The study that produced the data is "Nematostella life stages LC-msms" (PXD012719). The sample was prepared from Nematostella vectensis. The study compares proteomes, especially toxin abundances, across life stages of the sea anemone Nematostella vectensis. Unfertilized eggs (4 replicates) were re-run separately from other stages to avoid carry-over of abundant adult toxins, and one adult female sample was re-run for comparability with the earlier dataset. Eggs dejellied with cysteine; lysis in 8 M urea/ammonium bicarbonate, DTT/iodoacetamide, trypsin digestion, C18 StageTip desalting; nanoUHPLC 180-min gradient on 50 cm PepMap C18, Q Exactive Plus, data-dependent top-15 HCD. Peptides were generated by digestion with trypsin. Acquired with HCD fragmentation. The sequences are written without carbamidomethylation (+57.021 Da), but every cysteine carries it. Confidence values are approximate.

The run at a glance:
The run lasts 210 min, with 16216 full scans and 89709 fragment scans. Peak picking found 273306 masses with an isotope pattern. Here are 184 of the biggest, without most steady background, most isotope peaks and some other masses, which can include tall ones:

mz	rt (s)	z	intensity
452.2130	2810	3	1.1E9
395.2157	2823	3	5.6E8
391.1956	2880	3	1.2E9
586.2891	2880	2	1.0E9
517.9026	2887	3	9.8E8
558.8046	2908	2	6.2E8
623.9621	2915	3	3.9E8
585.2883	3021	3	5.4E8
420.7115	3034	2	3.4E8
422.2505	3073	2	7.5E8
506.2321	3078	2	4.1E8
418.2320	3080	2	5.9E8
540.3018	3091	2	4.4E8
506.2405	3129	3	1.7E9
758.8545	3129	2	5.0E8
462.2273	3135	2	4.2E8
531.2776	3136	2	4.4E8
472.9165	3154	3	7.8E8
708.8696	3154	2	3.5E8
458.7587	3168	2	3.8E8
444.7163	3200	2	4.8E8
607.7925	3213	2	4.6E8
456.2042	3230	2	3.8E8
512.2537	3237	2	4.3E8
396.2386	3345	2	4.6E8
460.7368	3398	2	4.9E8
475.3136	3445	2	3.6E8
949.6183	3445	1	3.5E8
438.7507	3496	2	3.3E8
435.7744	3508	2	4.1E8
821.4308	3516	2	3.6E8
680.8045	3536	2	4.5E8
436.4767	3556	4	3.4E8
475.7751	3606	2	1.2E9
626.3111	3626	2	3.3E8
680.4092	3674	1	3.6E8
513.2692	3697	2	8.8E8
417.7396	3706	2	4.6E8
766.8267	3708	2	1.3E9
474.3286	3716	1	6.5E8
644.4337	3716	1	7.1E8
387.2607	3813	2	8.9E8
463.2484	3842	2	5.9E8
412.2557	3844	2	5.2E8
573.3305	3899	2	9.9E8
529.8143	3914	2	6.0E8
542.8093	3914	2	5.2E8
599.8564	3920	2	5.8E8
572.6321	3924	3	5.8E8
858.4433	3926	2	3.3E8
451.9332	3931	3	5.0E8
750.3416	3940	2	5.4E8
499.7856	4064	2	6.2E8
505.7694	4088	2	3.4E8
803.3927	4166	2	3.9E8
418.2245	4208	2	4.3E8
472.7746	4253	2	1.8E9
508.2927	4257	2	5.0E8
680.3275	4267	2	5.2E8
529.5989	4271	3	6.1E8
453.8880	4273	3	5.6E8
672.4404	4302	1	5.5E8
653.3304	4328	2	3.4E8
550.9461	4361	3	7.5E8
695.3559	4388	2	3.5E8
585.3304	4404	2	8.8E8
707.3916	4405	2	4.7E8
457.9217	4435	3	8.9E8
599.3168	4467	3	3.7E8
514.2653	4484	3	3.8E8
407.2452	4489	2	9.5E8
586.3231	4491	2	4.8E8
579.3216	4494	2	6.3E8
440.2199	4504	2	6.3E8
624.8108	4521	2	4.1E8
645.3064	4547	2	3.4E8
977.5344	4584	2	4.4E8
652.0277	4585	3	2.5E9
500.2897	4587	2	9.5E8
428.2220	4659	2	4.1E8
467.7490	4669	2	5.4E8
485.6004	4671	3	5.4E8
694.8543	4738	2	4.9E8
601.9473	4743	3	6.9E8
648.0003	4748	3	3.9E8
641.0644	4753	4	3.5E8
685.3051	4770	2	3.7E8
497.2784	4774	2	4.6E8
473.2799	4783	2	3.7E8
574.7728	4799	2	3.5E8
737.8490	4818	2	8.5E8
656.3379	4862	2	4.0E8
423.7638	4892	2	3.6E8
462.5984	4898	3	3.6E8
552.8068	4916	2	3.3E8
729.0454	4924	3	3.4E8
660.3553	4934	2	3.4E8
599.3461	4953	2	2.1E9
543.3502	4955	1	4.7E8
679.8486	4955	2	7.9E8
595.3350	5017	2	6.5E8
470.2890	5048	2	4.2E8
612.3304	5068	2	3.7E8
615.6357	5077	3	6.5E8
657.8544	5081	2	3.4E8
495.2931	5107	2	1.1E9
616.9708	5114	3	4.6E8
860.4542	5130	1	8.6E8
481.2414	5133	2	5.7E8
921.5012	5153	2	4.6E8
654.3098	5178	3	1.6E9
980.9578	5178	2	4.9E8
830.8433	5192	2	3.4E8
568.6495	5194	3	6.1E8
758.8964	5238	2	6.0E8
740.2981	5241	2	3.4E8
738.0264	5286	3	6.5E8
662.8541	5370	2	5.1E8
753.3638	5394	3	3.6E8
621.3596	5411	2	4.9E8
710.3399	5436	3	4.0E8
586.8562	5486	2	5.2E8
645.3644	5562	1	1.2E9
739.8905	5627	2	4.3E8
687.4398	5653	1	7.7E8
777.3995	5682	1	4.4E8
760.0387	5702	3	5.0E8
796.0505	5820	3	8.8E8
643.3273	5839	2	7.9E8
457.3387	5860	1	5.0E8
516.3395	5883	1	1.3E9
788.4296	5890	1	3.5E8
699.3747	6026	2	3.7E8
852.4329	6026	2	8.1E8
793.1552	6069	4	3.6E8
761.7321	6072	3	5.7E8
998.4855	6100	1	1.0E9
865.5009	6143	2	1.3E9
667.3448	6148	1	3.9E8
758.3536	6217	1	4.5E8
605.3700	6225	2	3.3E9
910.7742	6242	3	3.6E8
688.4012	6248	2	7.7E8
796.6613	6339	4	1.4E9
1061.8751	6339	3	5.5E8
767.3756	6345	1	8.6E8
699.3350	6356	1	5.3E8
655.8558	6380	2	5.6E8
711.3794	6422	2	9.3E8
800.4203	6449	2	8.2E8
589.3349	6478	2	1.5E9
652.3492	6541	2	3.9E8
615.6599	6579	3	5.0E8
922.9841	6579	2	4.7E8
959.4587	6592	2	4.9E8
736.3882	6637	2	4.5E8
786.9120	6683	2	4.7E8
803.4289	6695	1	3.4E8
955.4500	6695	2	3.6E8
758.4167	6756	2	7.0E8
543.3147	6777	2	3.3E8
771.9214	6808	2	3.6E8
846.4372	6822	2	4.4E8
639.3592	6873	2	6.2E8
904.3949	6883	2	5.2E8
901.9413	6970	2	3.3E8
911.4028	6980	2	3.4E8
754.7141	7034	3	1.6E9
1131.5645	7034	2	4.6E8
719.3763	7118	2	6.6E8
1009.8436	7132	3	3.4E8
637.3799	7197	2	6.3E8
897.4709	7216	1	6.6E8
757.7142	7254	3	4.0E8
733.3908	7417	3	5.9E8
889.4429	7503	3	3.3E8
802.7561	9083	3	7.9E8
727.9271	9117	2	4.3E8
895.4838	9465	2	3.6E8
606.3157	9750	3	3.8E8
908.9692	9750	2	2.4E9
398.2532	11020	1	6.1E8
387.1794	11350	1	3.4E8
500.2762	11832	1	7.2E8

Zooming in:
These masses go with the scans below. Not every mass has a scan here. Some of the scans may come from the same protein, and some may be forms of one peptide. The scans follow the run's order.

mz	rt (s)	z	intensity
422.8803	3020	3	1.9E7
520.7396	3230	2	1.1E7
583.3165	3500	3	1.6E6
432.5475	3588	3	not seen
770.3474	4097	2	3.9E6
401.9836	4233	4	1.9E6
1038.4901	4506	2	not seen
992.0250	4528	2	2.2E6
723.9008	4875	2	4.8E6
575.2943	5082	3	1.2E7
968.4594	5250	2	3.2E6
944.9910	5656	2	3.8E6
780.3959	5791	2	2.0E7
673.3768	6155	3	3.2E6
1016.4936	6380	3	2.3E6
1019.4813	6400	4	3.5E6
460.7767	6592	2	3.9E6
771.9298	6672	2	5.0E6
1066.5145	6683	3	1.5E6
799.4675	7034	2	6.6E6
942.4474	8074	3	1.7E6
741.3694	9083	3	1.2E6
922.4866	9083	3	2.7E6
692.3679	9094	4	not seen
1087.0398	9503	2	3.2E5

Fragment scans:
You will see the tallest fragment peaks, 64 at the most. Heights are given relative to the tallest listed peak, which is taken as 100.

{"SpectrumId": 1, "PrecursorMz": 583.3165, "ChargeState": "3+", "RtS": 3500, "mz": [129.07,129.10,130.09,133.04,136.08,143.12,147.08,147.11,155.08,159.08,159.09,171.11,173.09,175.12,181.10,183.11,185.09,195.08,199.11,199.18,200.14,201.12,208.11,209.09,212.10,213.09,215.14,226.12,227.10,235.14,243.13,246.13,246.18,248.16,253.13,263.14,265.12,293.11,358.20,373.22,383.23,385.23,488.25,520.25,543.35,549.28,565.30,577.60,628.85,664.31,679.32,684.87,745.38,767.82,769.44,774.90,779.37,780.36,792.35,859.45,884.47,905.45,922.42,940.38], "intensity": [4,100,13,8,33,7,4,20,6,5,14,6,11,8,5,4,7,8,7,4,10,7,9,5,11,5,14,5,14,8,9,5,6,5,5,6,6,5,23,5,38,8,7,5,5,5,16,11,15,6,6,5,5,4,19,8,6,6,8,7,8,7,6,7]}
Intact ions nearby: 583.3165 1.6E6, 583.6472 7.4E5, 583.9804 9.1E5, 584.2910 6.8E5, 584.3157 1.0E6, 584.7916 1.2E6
Leading candidate: AKYEPFKDPESPIVK
Conf.: almost certain, 99%
Peak assignments:
y1-H2O: 129.10
y1-NH3: 130.09
imm. Y: 136.08
y1: 147.11
b2-NH3: 183.11
b2: 200.14
y2: 246.18
internal-PFK: 373.22
y7^2: 385.23
internal-PFKD: 488.25
y5: 543.35
y11^2: 628.85
y7: 769.44
y13^2: 774.90
y8: 884.47

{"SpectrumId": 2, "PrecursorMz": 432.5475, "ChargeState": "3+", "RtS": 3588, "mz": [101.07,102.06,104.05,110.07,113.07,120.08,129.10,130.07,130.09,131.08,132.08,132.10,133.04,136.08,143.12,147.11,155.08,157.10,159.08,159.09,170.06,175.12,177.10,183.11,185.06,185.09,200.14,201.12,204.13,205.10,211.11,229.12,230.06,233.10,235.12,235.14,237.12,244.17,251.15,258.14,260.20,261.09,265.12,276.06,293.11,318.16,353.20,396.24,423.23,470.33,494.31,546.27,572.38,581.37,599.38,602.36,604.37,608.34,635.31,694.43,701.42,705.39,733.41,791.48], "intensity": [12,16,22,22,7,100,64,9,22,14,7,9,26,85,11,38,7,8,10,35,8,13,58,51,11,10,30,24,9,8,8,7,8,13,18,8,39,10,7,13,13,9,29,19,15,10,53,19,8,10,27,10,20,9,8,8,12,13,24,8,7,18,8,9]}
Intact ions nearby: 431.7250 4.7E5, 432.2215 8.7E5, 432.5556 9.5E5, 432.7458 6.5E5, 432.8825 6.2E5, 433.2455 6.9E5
Leading candidate: GFWDKESAVEK
Conf.: about even, 60%
Peak assignments:
imm. E: 102.06
imm. F: 120.08
y1-H2O: 129.10
y1-NH3: 130.09
y1: 147.11
imm. W: 159.09
a2: 177.10
b2: 205.10
y2-H2O: 258.14
y9^2: 546.27

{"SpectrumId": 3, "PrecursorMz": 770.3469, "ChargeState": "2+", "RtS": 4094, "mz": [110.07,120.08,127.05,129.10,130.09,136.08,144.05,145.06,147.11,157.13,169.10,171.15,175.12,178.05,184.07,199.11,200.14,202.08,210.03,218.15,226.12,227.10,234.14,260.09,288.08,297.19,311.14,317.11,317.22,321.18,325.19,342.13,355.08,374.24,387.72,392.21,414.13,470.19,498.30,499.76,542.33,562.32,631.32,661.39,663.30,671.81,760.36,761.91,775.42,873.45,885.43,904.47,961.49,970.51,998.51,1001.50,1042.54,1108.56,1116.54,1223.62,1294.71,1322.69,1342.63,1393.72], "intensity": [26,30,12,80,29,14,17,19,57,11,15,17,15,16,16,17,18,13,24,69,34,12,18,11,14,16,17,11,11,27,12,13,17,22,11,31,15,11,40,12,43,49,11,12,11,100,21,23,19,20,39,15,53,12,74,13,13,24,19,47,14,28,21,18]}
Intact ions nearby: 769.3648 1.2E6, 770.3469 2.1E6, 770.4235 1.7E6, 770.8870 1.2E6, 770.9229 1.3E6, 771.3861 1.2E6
Leading candidate: GSGDDFGENVGLASSK
Conf.: almost certain, 99%
Peak assignments:
imm. F: 120.08
b2-H2O: 127.05
y1-H2O: 129.10
y1-NH3: 130.09
b2: 145.06
y1: 147.11
b3-H2O: 184.07
b3: 202.08
y2: 234.14
internal-SGD: 260.09
internal-GDD: 288.08
b4: 317.11
y3: 321.18
y4: 392.21
b5-H2O: 414.13
y6: 562.32
y7: 661.39
y8: 775.42
y9: 904.47
y10: 961.49
y11: 1108.56
Likely interfering peptide: RLIDEEELPAGVAK (2+), giving y2 218.15, y3 317.22, y4 374.24, b4 498.30, y6 542.33, b7 885.43, b8 998.51, y10 1042.54, b11 1223.62, b12 1322.69

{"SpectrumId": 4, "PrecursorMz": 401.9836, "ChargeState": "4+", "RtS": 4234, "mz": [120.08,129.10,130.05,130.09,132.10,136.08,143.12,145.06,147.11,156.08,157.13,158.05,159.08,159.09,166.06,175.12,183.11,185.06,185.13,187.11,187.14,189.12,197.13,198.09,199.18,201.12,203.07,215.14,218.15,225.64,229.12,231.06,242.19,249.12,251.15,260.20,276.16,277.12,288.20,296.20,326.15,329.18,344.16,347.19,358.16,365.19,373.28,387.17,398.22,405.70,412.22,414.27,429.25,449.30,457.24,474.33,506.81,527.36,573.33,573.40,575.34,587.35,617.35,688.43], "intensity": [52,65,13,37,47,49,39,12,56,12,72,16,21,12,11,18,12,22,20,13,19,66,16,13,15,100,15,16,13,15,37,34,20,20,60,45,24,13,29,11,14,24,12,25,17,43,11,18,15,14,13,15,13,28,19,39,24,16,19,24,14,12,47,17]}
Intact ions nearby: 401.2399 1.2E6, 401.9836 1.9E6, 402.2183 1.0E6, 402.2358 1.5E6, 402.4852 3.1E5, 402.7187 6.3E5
Leading candidate: IHNLDDLRPLGTIK
Conf.: highly likely, 90%
Peak assignments:
y1-H2O: 129.10
y1-NH3: 130.09
y1: 147.11
y4-NH3^2: 201.12
y2-H2O: 242.19
b2: 251.15
y2: 260.20
b3: 365.19
y8^2: 449.30
y9^2: 506.81

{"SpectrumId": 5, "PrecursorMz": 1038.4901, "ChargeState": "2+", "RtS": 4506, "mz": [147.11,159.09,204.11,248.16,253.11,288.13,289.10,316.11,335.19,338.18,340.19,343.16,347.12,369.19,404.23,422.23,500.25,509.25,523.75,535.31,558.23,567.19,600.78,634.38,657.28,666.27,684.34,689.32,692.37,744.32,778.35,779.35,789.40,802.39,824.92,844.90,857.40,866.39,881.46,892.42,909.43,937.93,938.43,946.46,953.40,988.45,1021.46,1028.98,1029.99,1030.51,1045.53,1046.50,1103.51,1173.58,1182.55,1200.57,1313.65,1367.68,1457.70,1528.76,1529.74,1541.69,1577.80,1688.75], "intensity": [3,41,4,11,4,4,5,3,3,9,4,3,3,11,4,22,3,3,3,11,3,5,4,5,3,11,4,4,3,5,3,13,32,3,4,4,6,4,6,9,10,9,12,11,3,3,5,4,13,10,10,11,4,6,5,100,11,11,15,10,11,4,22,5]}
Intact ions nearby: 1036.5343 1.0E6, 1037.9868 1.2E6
Leading candidate: VTWCAGSLPGHCDVISSTK via the M+1 peak
Conf.: almost certain, 99%
Peak assignments:
y1: 147.11
imm. W: 159.09
y2: 248.16
internal-TW: 288.13
internal-CAG: 289.10
y3: 335.19
internal-WC: 347.12
b3-H2O: 369.19
y4: 422.23
y9^2: 523.75
y5: 535.31
internal-PGHCD: 567.19
y11^2: 600.78
y6: 634.38
b6-H2O: 657.28
internal-PGHCDV: 666.27
b7-H2O: 744.32
y16^2: 844.90
b8-H2O: 857.40
y8-NH3: 892.42
y8: 909.43
y17^2: 937.93
y17^2 13C: 938.43
y18^2: 988.45
precursor-H2O^2: 1028.98
y9: 1046.50
y10: 1103.51
y11-H2O: 1182.55
y11: 1200.57
y12: 1313.65
y14: 1457.70
y15: 1528.76
y16: 1688.75

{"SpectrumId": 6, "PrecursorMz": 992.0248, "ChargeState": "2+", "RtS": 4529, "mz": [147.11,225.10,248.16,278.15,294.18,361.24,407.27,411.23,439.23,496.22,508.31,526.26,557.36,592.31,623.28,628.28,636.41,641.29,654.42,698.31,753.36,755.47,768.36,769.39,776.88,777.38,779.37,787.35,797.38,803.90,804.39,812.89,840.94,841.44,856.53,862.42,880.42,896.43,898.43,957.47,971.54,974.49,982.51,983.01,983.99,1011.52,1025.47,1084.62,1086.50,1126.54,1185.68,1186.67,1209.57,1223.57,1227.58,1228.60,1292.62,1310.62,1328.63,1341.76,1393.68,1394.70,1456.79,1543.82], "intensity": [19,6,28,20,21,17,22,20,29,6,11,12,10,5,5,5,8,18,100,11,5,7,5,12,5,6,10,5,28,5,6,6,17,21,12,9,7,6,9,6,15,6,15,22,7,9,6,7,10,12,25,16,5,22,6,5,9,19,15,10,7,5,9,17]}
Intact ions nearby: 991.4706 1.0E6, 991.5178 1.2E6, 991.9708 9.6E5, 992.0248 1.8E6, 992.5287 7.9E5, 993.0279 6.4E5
Leading candidate: TSLHSDGVTIDTTPPVITK via the M+1 peak
Conf.: almost certain, 99%
Peak assignments:
y1: 147.11
internal-HS: 225.10
y2: 248.16
internal-PPV: 294.18
y3: 361.24
internal-PPVI: 407.27
a4: 411.23
b4: 439.23
internal-PPVIT: 508.31
b5: 526.26
y5: 557.36
b6-H2O: 623.28
y6-H2O: 636.41
b6: 641.29
y6: 654.42
b7: 698.31
y7: 755.47
a8: 769.39
b8-H2O: 779.37
b8: 797.38
y16^2: 840.94
y16^2 13C: 841.44
b9-H2O: 880.42
b9: 898.43
y9: 971.54
precursor-H2O^2: 982.51
precursor-NH3^2: 983.01
b10: 1011.52
y10: 1084.62
b11: 1126.54
y11: 1185.68
b12-H2O: 1209.57
b12: 1227.58
b13-H2O: 1310.62
b13: 1328.63
y13: 1341.76
y14: 1456.79
y15: 1543.82

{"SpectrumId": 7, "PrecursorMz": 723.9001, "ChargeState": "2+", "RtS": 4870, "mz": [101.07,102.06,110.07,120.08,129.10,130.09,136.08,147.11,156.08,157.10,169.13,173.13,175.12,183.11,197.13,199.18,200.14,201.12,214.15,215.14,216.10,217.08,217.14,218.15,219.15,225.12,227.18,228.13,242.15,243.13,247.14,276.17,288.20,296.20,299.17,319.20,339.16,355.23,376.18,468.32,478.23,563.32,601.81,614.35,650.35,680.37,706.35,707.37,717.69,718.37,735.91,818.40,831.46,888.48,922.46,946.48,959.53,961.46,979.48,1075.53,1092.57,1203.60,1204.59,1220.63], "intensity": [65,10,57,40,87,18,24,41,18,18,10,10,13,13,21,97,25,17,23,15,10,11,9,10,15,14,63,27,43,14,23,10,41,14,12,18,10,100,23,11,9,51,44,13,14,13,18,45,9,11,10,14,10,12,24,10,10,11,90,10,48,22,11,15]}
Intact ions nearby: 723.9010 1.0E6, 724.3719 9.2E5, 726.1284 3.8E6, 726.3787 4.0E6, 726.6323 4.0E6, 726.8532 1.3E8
Leading candidate: IIQLGSQGSPFTAK
Conf.: almost certain, 99%
Peak assignments:
imm. Q: 101.07
imm. F: 120.08
y1-H2O: 129.10
y1-NH3: 130.09
y1: 147.11
a2: 199.18
y2-H2O: 200.14
y2-NH3: 201.12
internal-IQ-CO: 214.15
internal-SQ: 216.10
y2: 218.15
b2: 227.18
internal-IQ: 242.15
internal-QLG: 299.17
y3: 319.20
b3: 355.23
b4: 468.32
y5: 563.32
y12-H2O^2: 601.81
y6: 650.35
y7: 707.37
y8-NH3: 818.40
y9: 922.46
y10: 979.48
y11: 1092.57
y12-NH3: 1203.60
y12: 1220.63

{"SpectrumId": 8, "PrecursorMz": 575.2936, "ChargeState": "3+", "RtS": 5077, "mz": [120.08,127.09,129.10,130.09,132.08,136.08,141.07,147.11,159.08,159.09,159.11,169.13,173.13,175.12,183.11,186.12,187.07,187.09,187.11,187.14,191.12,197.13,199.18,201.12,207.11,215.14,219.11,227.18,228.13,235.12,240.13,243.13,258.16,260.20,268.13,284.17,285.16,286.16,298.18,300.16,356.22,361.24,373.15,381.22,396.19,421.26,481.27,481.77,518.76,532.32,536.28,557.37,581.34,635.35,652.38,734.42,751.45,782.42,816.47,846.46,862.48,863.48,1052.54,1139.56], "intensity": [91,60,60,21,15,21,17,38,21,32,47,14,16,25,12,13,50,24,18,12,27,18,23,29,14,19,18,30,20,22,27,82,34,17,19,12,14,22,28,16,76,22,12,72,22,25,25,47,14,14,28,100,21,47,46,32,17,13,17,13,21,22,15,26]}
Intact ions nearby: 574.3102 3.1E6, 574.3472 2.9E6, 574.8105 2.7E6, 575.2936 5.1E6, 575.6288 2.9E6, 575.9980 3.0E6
Leading candidate: VWDALSGDEVASLPHK
Conf.: almost certain, 99%
Peak assignments:
y1-H2O: 129.10
y1-NH3: 130.09
y1: 147.11
imm. W: 159.09
y3^2: 191.12
a2: 258.16
y2: 284.17
b2: 286.16
internal-SLP: 298.18
internal-DAL: 300.16
y3: 381.22
y5: 581.34
y6-NH3: 635.35
y6: 652.38
y7-NH3: 734.42
y7: 751.45
y8-H2O: 862.48
y8-H2O 13C: 863.48
y10: 1052.54
y11: 1139.56

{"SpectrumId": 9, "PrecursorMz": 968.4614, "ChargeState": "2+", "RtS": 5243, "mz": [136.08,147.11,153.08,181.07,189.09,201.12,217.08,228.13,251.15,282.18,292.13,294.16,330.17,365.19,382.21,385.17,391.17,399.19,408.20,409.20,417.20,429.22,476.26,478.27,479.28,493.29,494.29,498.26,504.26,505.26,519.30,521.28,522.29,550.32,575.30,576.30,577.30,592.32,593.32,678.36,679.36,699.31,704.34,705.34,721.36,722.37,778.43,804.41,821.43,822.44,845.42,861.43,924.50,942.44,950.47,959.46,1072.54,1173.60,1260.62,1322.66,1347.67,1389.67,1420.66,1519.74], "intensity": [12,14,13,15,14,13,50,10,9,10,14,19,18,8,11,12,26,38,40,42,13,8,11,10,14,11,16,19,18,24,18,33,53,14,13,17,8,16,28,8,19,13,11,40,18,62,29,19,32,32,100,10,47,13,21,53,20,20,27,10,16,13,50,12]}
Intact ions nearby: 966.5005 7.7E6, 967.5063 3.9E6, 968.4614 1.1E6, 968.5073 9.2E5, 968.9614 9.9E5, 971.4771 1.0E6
Leading candidate: SELSVCSTLNPNDCLVK
Conf.: almost certain, 99%
Peak assignments:
y1: 147.11
a2: 189.09
b2: 217.08
b3: 330.17
b4-H2O: 399.19
b4: 417.20
b5-H2O: 498.26
y4: 519.30
internal-PNDCLV: 699.31
y7: 845.42
y8-NH3: 942.44
y8: 959.46
y9: 1072.54
y10: 1173.60
y11: 1260.62
y12: 1420.66
y13: 1519.74

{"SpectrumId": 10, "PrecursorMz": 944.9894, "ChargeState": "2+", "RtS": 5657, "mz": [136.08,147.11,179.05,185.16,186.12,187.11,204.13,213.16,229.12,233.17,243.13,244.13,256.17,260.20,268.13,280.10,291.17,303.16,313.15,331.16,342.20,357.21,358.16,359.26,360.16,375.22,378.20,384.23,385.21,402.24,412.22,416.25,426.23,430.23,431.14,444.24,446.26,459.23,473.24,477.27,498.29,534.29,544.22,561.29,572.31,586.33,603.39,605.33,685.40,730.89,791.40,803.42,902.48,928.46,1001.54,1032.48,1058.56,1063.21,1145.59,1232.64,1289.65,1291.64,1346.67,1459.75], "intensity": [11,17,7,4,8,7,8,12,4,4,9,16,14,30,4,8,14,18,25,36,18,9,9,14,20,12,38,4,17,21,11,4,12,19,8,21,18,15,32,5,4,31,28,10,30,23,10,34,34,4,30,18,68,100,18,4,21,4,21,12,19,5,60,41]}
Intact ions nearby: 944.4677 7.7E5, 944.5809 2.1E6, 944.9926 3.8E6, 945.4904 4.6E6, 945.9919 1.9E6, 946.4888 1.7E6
Leading candidate: VSSGVLGGSSGPIWAGVSSGK
Conf.: almost certain, 99%
Peak assignments:
y1: 147.11
y2-H2O: 186.12
b2: 187.11
y2: 204.13
internal-SGV: 244.13
y3: 291.17
a4: 303.16
b4-H2O: 313.15
b4: 331.16
internal-SGVL: 357.21
y4: 378.20
a5: 402.24
b5-H2O: 412.22
b5: 430.23
y5: 477.27
y6: 534.29
y7: 605.33
y8: 791.40
y10: 1001.54
y11: 1058.56
y12: 1145.59
y14: 1289.65
y15: 1346.67
y16: 1459.75

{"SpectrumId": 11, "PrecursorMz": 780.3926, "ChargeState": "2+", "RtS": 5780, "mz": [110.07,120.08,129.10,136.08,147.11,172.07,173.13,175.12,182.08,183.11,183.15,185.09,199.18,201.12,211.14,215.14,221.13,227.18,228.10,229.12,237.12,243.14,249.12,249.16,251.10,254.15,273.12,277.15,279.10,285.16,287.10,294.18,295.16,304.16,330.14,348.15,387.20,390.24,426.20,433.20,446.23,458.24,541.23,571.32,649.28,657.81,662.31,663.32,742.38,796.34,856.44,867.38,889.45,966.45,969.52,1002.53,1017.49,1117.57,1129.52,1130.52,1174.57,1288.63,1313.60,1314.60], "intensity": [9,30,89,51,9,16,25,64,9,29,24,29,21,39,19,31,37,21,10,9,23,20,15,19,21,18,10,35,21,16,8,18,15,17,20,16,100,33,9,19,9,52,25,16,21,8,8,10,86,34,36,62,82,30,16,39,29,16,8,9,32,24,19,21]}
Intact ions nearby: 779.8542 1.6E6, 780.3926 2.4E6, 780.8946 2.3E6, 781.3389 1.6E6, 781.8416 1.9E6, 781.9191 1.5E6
Leading candidate: LSANGDLFGNLAPDR
Conf.: almost certain, 99%
Peak assignments:
imm. F: 120.08
internal-NG: 172.07
a2: 173.13
y1: 175.12
b2-H2O: 183.11
b2: 201.12
internal-DL: 229.12
b3-H2O: 254.15
y2-NH3: 273.12
internal-GNL: 285.16
internal-NGD: 287.10
y3: 387.20
b5-NH3: 426.20
y4: 458.24
b6-NH3: 541.23
y5: 571.32
y7: 742.38
y8: 889.45
y9: 1002.53
y10: 1117.57
y12: 1288.63

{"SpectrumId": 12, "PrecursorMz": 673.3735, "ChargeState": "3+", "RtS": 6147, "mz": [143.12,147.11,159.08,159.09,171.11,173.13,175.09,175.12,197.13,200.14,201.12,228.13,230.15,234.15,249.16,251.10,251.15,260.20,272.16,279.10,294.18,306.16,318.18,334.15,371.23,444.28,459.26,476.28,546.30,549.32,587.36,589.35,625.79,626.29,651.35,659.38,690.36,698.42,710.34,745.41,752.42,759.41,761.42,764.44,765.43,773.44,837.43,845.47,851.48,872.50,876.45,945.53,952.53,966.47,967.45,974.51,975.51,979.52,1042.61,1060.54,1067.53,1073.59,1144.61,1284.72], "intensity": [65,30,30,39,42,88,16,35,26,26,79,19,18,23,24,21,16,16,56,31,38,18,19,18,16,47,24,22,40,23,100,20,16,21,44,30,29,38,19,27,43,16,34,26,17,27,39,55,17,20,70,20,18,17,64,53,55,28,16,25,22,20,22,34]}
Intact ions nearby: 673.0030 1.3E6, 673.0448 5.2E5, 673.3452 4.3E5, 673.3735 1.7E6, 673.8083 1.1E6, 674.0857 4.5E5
Leading candidate: AVFWTKPVIVDSSPPVFK via the M+1 peak
Conf.: highly likely, 90%
Peak assignments:
a2: 143.12
y1: 147.11
imm. W: 159.09
b2: 171.11
y3^2: 197.13
y2: 294.18
b3: 318.18
y5: 587.36
y7: 761.42
y8: 876.45
y9: 975.51
b9: 1042.61
y12: 1284.72

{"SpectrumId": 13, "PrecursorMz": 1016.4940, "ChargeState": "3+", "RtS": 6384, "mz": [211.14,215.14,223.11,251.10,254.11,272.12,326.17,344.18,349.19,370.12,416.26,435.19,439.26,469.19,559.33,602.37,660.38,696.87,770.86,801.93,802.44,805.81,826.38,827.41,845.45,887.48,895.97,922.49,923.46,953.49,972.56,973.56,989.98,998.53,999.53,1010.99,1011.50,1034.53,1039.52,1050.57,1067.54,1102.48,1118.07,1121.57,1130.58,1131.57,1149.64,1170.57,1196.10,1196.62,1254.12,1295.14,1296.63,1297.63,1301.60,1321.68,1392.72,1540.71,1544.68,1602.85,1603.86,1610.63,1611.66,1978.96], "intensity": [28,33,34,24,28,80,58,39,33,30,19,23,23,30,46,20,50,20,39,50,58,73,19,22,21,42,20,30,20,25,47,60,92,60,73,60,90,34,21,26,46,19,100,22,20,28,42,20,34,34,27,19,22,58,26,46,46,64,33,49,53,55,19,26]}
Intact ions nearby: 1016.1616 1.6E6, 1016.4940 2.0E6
Leading candidate: TTSYSDGVTIDDTSPIAGDVKFDTPIMAK via the M+2 peak
Conf.: almost certain, 99%
Peak assignments:
b3-H2O: 272.12
y3: 349.19
b4-H2O: 435.19
y5: 559.33
y6: 660.38
y13^2: 696.87
y15^2: 801.93
y15^2 13C: 802.44
y16^2: 845.45
y17^2: 895.97
y8: 922.49
y18^2: 953.49
y19^2: 1010.99
y19^2 13C: 1011.50
y9: 1050.57
y20^2: 1067.54
y21^2: 1118.07
y10: 1149.64
y23^2: 1196.10
y12: 1321.68
y13: 1392.72
y15: 1602.85
y15 13C: 1603.86

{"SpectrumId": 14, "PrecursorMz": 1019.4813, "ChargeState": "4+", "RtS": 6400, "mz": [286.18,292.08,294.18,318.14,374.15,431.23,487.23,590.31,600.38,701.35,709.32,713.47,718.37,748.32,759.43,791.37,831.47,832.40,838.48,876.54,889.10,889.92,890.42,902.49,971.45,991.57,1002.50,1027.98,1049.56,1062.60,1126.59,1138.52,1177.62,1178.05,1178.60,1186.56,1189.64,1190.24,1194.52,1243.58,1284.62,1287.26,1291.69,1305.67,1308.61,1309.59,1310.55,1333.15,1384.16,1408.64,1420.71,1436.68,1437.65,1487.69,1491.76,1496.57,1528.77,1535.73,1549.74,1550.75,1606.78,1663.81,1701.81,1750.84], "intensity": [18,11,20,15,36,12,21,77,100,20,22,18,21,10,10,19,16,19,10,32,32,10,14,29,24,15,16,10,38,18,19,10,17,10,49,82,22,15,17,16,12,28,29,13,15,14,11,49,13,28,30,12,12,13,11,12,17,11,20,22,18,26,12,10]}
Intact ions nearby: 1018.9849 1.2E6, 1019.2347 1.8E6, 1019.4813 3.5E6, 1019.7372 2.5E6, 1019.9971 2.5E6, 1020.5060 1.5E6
Leading candidate: TLMCSDGVTVDKTPPVPGYLYDGADDQDADYLPSLKR via the M+2 peak
Conf.: highly likely, 90%
Peak assignments:
internal-MC: 292.08
internal-PPV: 294.18
internal-PGY: 318.14
internal-PGYL: 431.23
y5: 600.38
internal-PGYLYD: 709.32
y6: 713.47
y21^3: 791.37
y15^2: 832.40
y7: 876.54
y24^3: 889.10
y16^2: 889.92
y16^2 13C: 890.42
y17^2: 971.45
y8: 991.57
y18^2: 1027.98
y9: 1062.60
y10: 1177.62
y21-NH3^2: 1178.05
y21^2: 1186.56
y23^2: 1284.62
y11: 1305.67
y24^2: 1333.15
b13: 1408.64
y12: 1420.71
b14-H2O: 1487.69
y13: 1535.73
y14: 1606.78
y15: 1663.81
b16: 1701.81

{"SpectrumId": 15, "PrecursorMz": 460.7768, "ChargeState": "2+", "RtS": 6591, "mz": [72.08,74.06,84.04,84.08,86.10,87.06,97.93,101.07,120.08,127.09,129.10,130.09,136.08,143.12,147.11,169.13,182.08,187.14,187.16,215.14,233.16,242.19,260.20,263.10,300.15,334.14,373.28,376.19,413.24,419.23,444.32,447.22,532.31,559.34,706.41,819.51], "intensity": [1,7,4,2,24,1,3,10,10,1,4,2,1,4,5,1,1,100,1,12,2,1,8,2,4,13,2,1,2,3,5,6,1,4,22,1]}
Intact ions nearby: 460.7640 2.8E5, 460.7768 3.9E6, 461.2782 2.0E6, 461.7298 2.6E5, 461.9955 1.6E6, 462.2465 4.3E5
Leading candidate: TLFDALLK
Conf.: almost certain, 99%
Peak assignments:
a1: 74.06
imm. K-NH3: 84.08
imm. L/I: 86.10
imm. F: 120.08
y1-H2O: 129.10
y1-NH3: 130.09
y1: 147.11
a2: 187.14
b2: 215.14
y2-H2O: 242.19
y2: 260.20
internal-FD: 263.10
internal-DAL: 300.15
internal-FDA: 334.14
y3: 373.28
internal-LFD: 376.19
internal-DALL: 413.24
y4: 444.32
internal-LFDA: 447.22
y5: 559.34
y6: 706.41

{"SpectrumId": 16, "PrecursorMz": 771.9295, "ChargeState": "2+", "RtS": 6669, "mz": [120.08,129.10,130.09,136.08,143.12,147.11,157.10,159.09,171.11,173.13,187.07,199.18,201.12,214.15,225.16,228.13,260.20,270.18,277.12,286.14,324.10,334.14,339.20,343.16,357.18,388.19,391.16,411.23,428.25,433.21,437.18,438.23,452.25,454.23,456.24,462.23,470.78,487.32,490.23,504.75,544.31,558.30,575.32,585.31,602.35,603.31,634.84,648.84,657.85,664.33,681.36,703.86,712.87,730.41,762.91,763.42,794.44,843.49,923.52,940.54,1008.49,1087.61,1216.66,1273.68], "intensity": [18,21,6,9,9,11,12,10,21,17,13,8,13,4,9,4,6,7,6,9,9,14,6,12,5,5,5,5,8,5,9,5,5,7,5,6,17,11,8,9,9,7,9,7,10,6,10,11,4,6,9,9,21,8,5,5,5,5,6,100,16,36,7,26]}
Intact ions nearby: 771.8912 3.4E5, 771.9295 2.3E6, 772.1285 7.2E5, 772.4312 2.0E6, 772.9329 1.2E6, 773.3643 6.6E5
Leading candidate: IGVGEFPLQDNLLK
Conf.: almost certain, 99%
Peak assignments:
imm. F: 120.08
y1-H2O: 129.10
y1-NH3: 130.09
a2: 143.12
y1: 147.11
internal-GV: 157.10
b2: 171.11
internal-GE: 187.07
internal-NL: 228.13
y2: 260.20
b3: 270.18
internal-EF: 277.12
internal-VGE: 286.14
internal-GEF: 334.14
internal-PLQ: 339.20
internal-DNL: 343.16
internal-LQD: 357.18
a5: 428.25
internal-VGEF: 433.21
b5-H2O: 438.23
internal-PLQD: 454.23
b5: 456.24
y8^2: 470.78
y4: 487.32
y9^2: 544.31
a6: 575.32
b6-H2O: 585.31
y5: 602.35
b6: 603.31
internal-PLQDNL: 681.36
y6: 730.41
precursor-NH3^2: 763.42
y7: 843.49
y8-NH3: 923.52
y8: 940.54
y9: 1087.61
y10: 1216.66
y11: 1273.68

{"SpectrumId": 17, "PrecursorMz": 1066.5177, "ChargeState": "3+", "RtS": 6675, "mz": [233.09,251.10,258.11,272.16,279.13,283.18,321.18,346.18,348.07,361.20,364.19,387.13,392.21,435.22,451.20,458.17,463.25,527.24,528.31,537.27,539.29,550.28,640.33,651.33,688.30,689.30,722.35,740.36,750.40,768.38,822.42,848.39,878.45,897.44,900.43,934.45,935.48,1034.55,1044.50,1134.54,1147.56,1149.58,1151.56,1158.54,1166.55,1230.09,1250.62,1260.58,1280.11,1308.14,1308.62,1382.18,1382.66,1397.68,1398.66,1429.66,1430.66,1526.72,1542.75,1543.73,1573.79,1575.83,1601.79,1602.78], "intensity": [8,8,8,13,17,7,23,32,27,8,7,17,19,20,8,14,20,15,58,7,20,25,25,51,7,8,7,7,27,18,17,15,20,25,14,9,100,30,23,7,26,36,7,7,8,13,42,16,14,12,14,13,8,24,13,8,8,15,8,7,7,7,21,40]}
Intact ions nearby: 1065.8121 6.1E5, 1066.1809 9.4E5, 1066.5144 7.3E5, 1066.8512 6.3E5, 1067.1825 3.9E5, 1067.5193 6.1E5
Leading candidate: YSLAFGTYPGKEDIQEFTDVGQVTSAASSK via the M+1 peak
Conf.: almost certain, 99%
Peak assignments:
b2-H2O: 233.09
b2: 251.10
internal-QE: 258.11
internal-SLA: 272.16
internal-PGK: 283.18
y3: 321.18
b3-H2O: 346.18
b3: 364.19
y4: 392.21
b4: 435.22
y5: 463.25
internal-PGKED: 527.24
y6: 550.28
internal-PGKEDI: 640.33
y7: 651.33
b7-H2O: 722.35
b7: 740.36
y8: 750.40
y9: 878.45
b16^2: 900.43
y10: 935.48
y11: 1034.55
y22^2: 1147.56
y12: 1149.58
y13: 1250.62
y25^2: 1308.14
y14: 1397.68
b13: 1429.66
b13 13C: 1430.66
y15: 1526.72
b14: 1542.75

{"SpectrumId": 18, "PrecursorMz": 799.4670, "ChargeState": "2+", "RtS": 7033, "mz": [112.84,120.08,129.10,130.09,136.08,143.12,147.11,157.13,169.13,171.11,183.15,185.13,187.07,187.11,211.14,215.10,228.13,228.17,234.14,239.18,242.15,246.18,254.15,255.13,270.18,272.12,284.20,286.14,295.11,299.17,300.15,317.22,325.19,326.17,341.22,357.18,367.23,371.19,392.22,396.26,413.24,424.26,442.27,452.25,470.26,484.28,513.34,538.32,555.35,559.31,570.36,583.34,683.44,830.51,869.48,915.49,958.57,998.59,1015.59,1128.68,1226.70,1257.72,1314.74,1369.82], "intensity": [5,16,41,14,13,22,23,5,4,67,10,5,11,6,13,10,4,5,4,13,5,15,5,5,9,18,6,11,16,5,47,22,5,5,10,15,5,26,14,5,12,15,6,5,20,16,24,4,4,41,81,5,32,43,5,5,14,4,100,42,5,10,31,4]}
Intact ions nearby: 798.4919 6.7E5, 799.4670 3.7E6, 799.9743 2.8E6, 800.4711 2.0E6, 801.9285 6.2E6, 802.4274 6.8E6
Leading candidate: VALGELGQFIGPVAVK
Conf.: almost certain, 99%
Peak assignments:
imm. F: 120.08
y1-H2O: 129.10
y1-NH3: 130.09
a2: 143.12
y1: 147.11
internal-AL-CO: 157.13
b2: 171.11
internal-AL: 185.13
internal-GE: 187.07
y2-H2O: 228.17
internal-ALG: 242.15
y2: 246.18
internal-GPV: 254.15
internal-VAV: 270.18
b3: 284.20
internal-LGQ: 299.17
internal-LGE: 300.15
y3: 317.22
internal-GPVA: 325.19
b4: 341.22
internal-GELG: 357.18
internal-IGPV: 367.23
internal-ALGE: 371.19
internal-LGEL: 413.24
b5-H2O: 452.25
b5: 470.26
y5: 513.34
a6: 555.35
y6: 570.36
b6: 583.34
y7: 683.44
y8: 830.51
b9: 915.49
y9: 958.57
y10: 1015.59
y11: 1128.68
y12: 1257.72
y13: 1314.74

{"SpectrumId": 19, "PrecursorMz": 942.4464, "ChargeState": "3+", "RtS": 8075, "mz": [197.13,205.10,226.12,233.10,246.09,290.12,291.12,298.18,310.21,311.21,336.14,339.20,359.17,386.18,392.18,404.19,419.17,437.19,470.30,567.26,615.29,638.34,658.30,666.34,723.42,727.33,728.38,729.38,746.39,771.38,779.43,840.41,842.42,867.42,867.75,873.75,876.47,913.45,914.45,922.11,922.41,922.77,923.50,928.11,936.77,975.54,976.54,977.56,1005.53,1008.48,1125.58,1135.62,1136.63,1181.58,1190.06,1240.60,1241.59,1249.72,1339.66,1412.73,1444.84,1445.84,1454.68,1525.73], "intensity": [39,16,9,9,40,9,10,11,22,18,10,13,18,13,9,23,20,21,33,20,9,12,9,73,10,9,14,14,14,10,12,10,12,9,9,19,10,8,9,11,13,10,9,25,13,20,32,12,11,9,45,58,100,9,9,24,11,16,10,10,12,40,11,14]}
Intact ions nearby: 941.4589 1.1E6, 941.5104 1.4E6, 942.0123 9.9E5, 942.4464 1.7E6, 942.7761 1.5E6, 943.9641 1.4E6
Leading candidate: unidentified

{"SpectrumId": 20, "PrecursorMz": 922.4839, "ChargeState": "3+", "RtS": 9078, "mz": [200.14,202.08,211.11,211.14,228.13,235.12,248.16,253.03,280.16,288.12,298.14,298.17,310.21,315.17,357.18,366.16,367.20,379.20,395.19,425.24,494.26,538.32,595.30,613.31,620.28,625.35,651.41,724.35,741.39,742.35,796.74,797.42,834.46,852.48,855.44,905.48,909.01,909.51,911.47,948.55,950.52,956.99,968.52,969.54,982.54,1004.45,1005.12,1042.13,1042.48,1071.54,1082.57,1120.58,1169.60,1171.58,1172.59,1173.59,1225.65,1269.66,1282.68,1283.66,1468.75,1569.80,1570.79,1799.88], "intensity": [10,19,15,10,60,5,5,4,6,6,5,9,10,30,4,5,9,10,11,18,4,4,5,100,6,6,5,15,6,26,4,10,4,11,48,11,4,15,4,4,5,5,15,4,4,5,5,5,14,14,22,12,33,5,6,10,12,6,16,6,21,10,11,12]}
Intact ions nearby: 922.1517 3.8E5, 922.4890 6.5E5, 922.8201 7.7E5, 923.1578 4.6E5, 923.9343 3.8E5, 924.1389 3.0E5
Leading candidate: INSPIVDLLTETGELSNIIEPHMTK via the M+1 peak
Conf.: almost certain, 99%
Peak assignments:
a2: 200.14
internal-NS: 202.08
b2-NH3: 211.11
internal-PI: 211.14
b2: 228.13
internal-PH: 235.12
y2: 248.16
internal-SPI-H2O: 280.16
internal-ETG: 288.12
b3-NH3: 298.14
internal-SPI: 298.17
internal-PIV: 310.21
b3: 315.17
internal-PHM: 366.16
y3: 379.20
b4-NH3: 395.19
internal-PIVD: 425.24
internal-PIVDL: 538.32
y5-H2O: 595.30
y5: 613.31
internal-PIVDLL: 651.41
y6-H2O: 724.35
y6: 742.35
b8-H2O: 834.46
b8: 852.48
y7: 855.44
b9-NH3: 948.55
y8-H2O: 950.52
y17^2: 956.99
y8: 968.52
y9: 1082.57
y20^2: 1120.58
y10: 1169.60
y22^2: 1225.65
y11: 1282.68
y13: 1468.75
y14: 1569.80
y14 13C: 1570.79
y16: 1799.88

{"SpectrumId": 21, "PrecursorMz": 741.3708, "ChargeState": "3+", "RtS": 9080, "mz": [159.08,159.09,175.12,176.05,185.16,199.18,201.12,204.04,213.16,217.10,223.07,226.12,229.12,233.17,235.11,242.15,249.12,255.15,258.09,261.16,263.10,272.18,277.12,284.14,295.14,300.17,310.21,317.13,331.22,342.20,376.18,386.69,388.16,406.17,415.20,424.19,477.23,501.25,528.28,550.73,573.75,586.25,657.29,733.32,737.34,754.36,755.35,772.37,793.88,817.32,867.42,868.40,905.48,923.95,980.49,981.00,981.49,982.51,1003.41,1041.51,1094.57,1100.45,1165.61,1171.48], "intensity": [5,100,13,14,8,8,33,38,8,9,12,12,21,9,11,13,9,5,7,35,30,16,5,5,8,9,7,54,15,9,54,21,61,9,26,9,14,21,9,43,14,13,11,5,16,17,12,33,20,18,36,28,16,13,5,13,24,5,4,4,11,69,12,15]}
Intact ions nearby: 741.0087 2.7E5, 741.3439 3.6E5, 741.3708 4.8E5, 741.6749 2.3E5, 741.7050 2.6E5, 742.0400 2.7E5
Leading candidate: FDLLFIVLDQMDPDNDRR
Conf.: almost certain, 99%
Peak assignments:
y1: 175.12
a2: 235.11
b2: 263.10
y2: 331.22
internal-DLL: 342.20
b3: 376.18
y6^2: 386.69
y9^2: 573.75
y12^2: 737.34
y6-H2O: 754.36
y6-NH3: 755.35
y6: 772.37
y13^2: 793.88
y14^2: 867.42
y15^2: 923.95
y16^2: 980.49

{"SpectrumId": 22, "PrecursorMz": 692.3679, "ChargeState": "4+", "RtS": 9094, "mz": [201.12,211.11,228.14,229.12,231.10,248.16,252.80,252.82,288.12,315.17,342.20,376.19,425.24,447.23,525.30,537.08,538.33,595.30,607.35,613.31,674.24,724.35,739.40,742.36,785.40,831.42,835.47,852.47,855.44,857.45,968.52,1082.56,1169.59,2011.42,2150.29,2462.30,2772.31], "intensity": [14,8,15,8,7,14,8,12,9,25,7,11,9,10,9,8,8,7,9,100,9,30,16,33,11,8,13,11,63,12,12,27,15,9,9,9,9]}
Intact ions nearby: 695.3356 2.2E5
Leading candidate: INSPIVDLLTETGELSNIIEPHMTK via the M+2 peak
Conf.: almost certain, 99%
Peak assignments:
internal-LS: 201.12
b2-NH3: 211.11
b2: 228.14
internal-DL: 229.12
internal-TE: 231.10
y2: 248.16
internal-ETG: 288.12
b3: 315.17
internal-DLL: 342.20
internal-PIVD: 425.24
b5: 525.30
y5-H2O: 595.30
b6-NH3: 607.35
y5: 613.31
y6-H2O: 724.35
b7: 739.40
y6: 742.36
y14^2: 785.40
b8-NH3: 835.47
b8: 852.47
y7: 855.44
y8: 968.52
y9: 1082.56
y10: 1169.59

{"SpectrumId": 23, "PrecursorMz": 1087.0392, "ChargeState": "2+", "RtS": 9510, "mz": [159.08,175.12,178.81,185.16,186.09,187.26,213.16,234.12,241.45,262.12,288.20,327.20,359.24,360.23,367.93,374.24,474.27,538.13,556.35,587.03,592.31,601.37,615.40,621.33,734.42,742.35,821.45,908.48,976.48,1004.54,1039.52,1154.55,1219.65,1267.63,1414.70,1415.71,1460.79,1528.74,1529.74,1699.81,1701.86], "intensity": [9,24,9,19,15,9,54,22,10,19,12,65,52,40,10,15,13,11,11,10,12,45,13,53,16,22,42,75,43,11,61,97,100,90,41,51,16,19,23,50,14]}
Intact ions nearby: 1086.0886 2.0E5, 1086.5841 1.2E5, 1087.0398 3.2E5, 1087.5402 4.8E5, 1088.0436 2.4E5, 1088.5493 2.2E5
Leading candidate: IVNFGNNFLDMSSIFDALR
Conf.: almost certain, 99%
Peak assignments:
y1: 175.12
a2: 185.16
b2: 213.16
internal-NF-CO: 234.12
internal-NF: 262.12
y2: 288.20
b3: 327.20
y3: 359.24
b4: 474.27
y5: 621.33
y6: 734.42
b7-NH3: 742.35
y7: 821.45
y8: 908.48
y9: 1039.52
y10: 1154.55
y11: 1267.63
y12: 1414.70
y13: 1528.74
y13 13C: 1529.74
b15: 1699.81

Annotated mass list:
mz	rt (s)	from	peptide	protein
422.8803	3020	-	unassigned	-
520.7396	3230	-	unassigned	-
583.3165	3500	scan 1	AKYEPFKDPESPIVK	Fibronectin type-III domain-containing protein (A7S1W3)
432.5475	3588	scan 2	GFWDKESAVEK (uncertain)	Fibronectin type-III domain-containing protein (A7S1W3), if the peptide is right
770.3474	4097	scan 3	GSGDDFGENVGLASSK	Fibronectin type-III domain-containing protein (A7S1W3)
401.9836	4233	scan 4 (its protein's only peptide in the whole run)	IHNLDDLRPLGTIK	WD repeat-containing protein 89 (A7SL07) (rests on one peptide)
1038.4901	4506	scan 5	VTWCAGSLPGHCDVISSTK via the M+1 peak	Fibronectin type-III domain-containing protein (A7S1W3)
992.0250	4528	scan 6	TSLHSDGVTIDTTPPVITK via the M+1 peak	Fibronectin type-III domain-containing protein (A7S1W3)
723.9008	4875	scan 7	IIQLGSQGSPFTAK	Fibronectin type-III domain-containing protein (A7S1W3)
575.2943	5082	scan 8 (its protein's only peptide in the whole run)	VWDALSGDEVASLPHK	Serine-threonine kinase receptor-associated protein (A7T8I0) (rests on one peptide)
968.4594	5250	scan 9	SELSVCSTLNPNDCLVK	Fibronectin type-III domain-containing protein (A7S1W3)
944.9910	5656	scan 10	VSSGVLGGSSGPIWAGVSSGK	Fibronectin type-III domain-containing protein (A7S1W3)
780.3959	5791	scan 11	LSANGDLFGNLAPDR	Fibronectin type-III domain-containing protein (A7S1W3)
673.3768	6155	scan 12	AVFWTKPVIVDSSPPVFK via the M+1 peak	Fibronectin type-III domain-containing protein (A7S1W3)
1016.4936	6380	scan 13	TTSYSDGVTIDDTSPIAGDVKFDTPIMAK via the M+2 peak	Fibronectin type-III domain-containing protein (A7S1W3)
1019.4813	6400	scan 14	TLMCSDGVTVDKTPPVPGYLYDGADDQDADYLPSLKR via the M+2 peak	Fibronectin type-III domain-containing protein (A7S1W3)
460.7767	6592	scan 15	TLFDALLK	Fibronectin type-III domain-containing protein (A7S1W3)
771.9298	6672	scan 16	IGVGEFPLQDNLLK	Fibronectin type-III domain-containing protein (A7S1W3)
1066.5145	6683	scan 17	YSLAFGTYPGKEDIQEFTDVGQVTSAASSK via the M+1 peak	Fibronectin type-III domain-containing protein (A7S1W3)
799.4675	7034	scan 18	VALGELGQFIGPVAVK	Fibronectin type-III domain-containing protein (A7S1W3)
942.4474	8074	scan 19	unassigned	-
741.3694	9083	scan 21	FDLLFIVLDQMDPDNDRR	DNA replication licensing factor MCM3 (A7SPE9)
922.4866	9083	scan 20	INSPIVDLLTETGELSNIIEPHMTK via the M+1 peak	Fibronectin type-III domain-containing protein (A7S1W3)
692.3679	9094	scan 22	INSPIVDLLTETGELSNIIEPHMTK via the M+2 peak	Fibronectin type-III domain-containing protein (A7S1W3)
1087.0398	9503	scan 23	IVNFGNNFLDMSSIFDALR	Fibronectin type-III domain-containing protein (A7S1W3)

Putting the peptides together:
- Scans 1, 3, 5, 6, 7, 9, 10, 11, 12, 13, 14, 15, 16, 17, 18, 20, 22 and 23: 17 peptides of Fibronectin type-III domain-containing protein (NEMVEDRAFT_v1g242265, A7S1W3). These scans cover residues 415-422, 910-928, 1209-1224, 1708-1732, 1871-1884, 1908-1928, 1961-1975, 2375-2390, 2529-2565, 2568-2582, 3257-3286, 3634-3651, 4021-4034, 4179-4207, 4609-4627, 4665-4681 and 4885-4903 of its 6840 residues. Scan 2 may belong here too.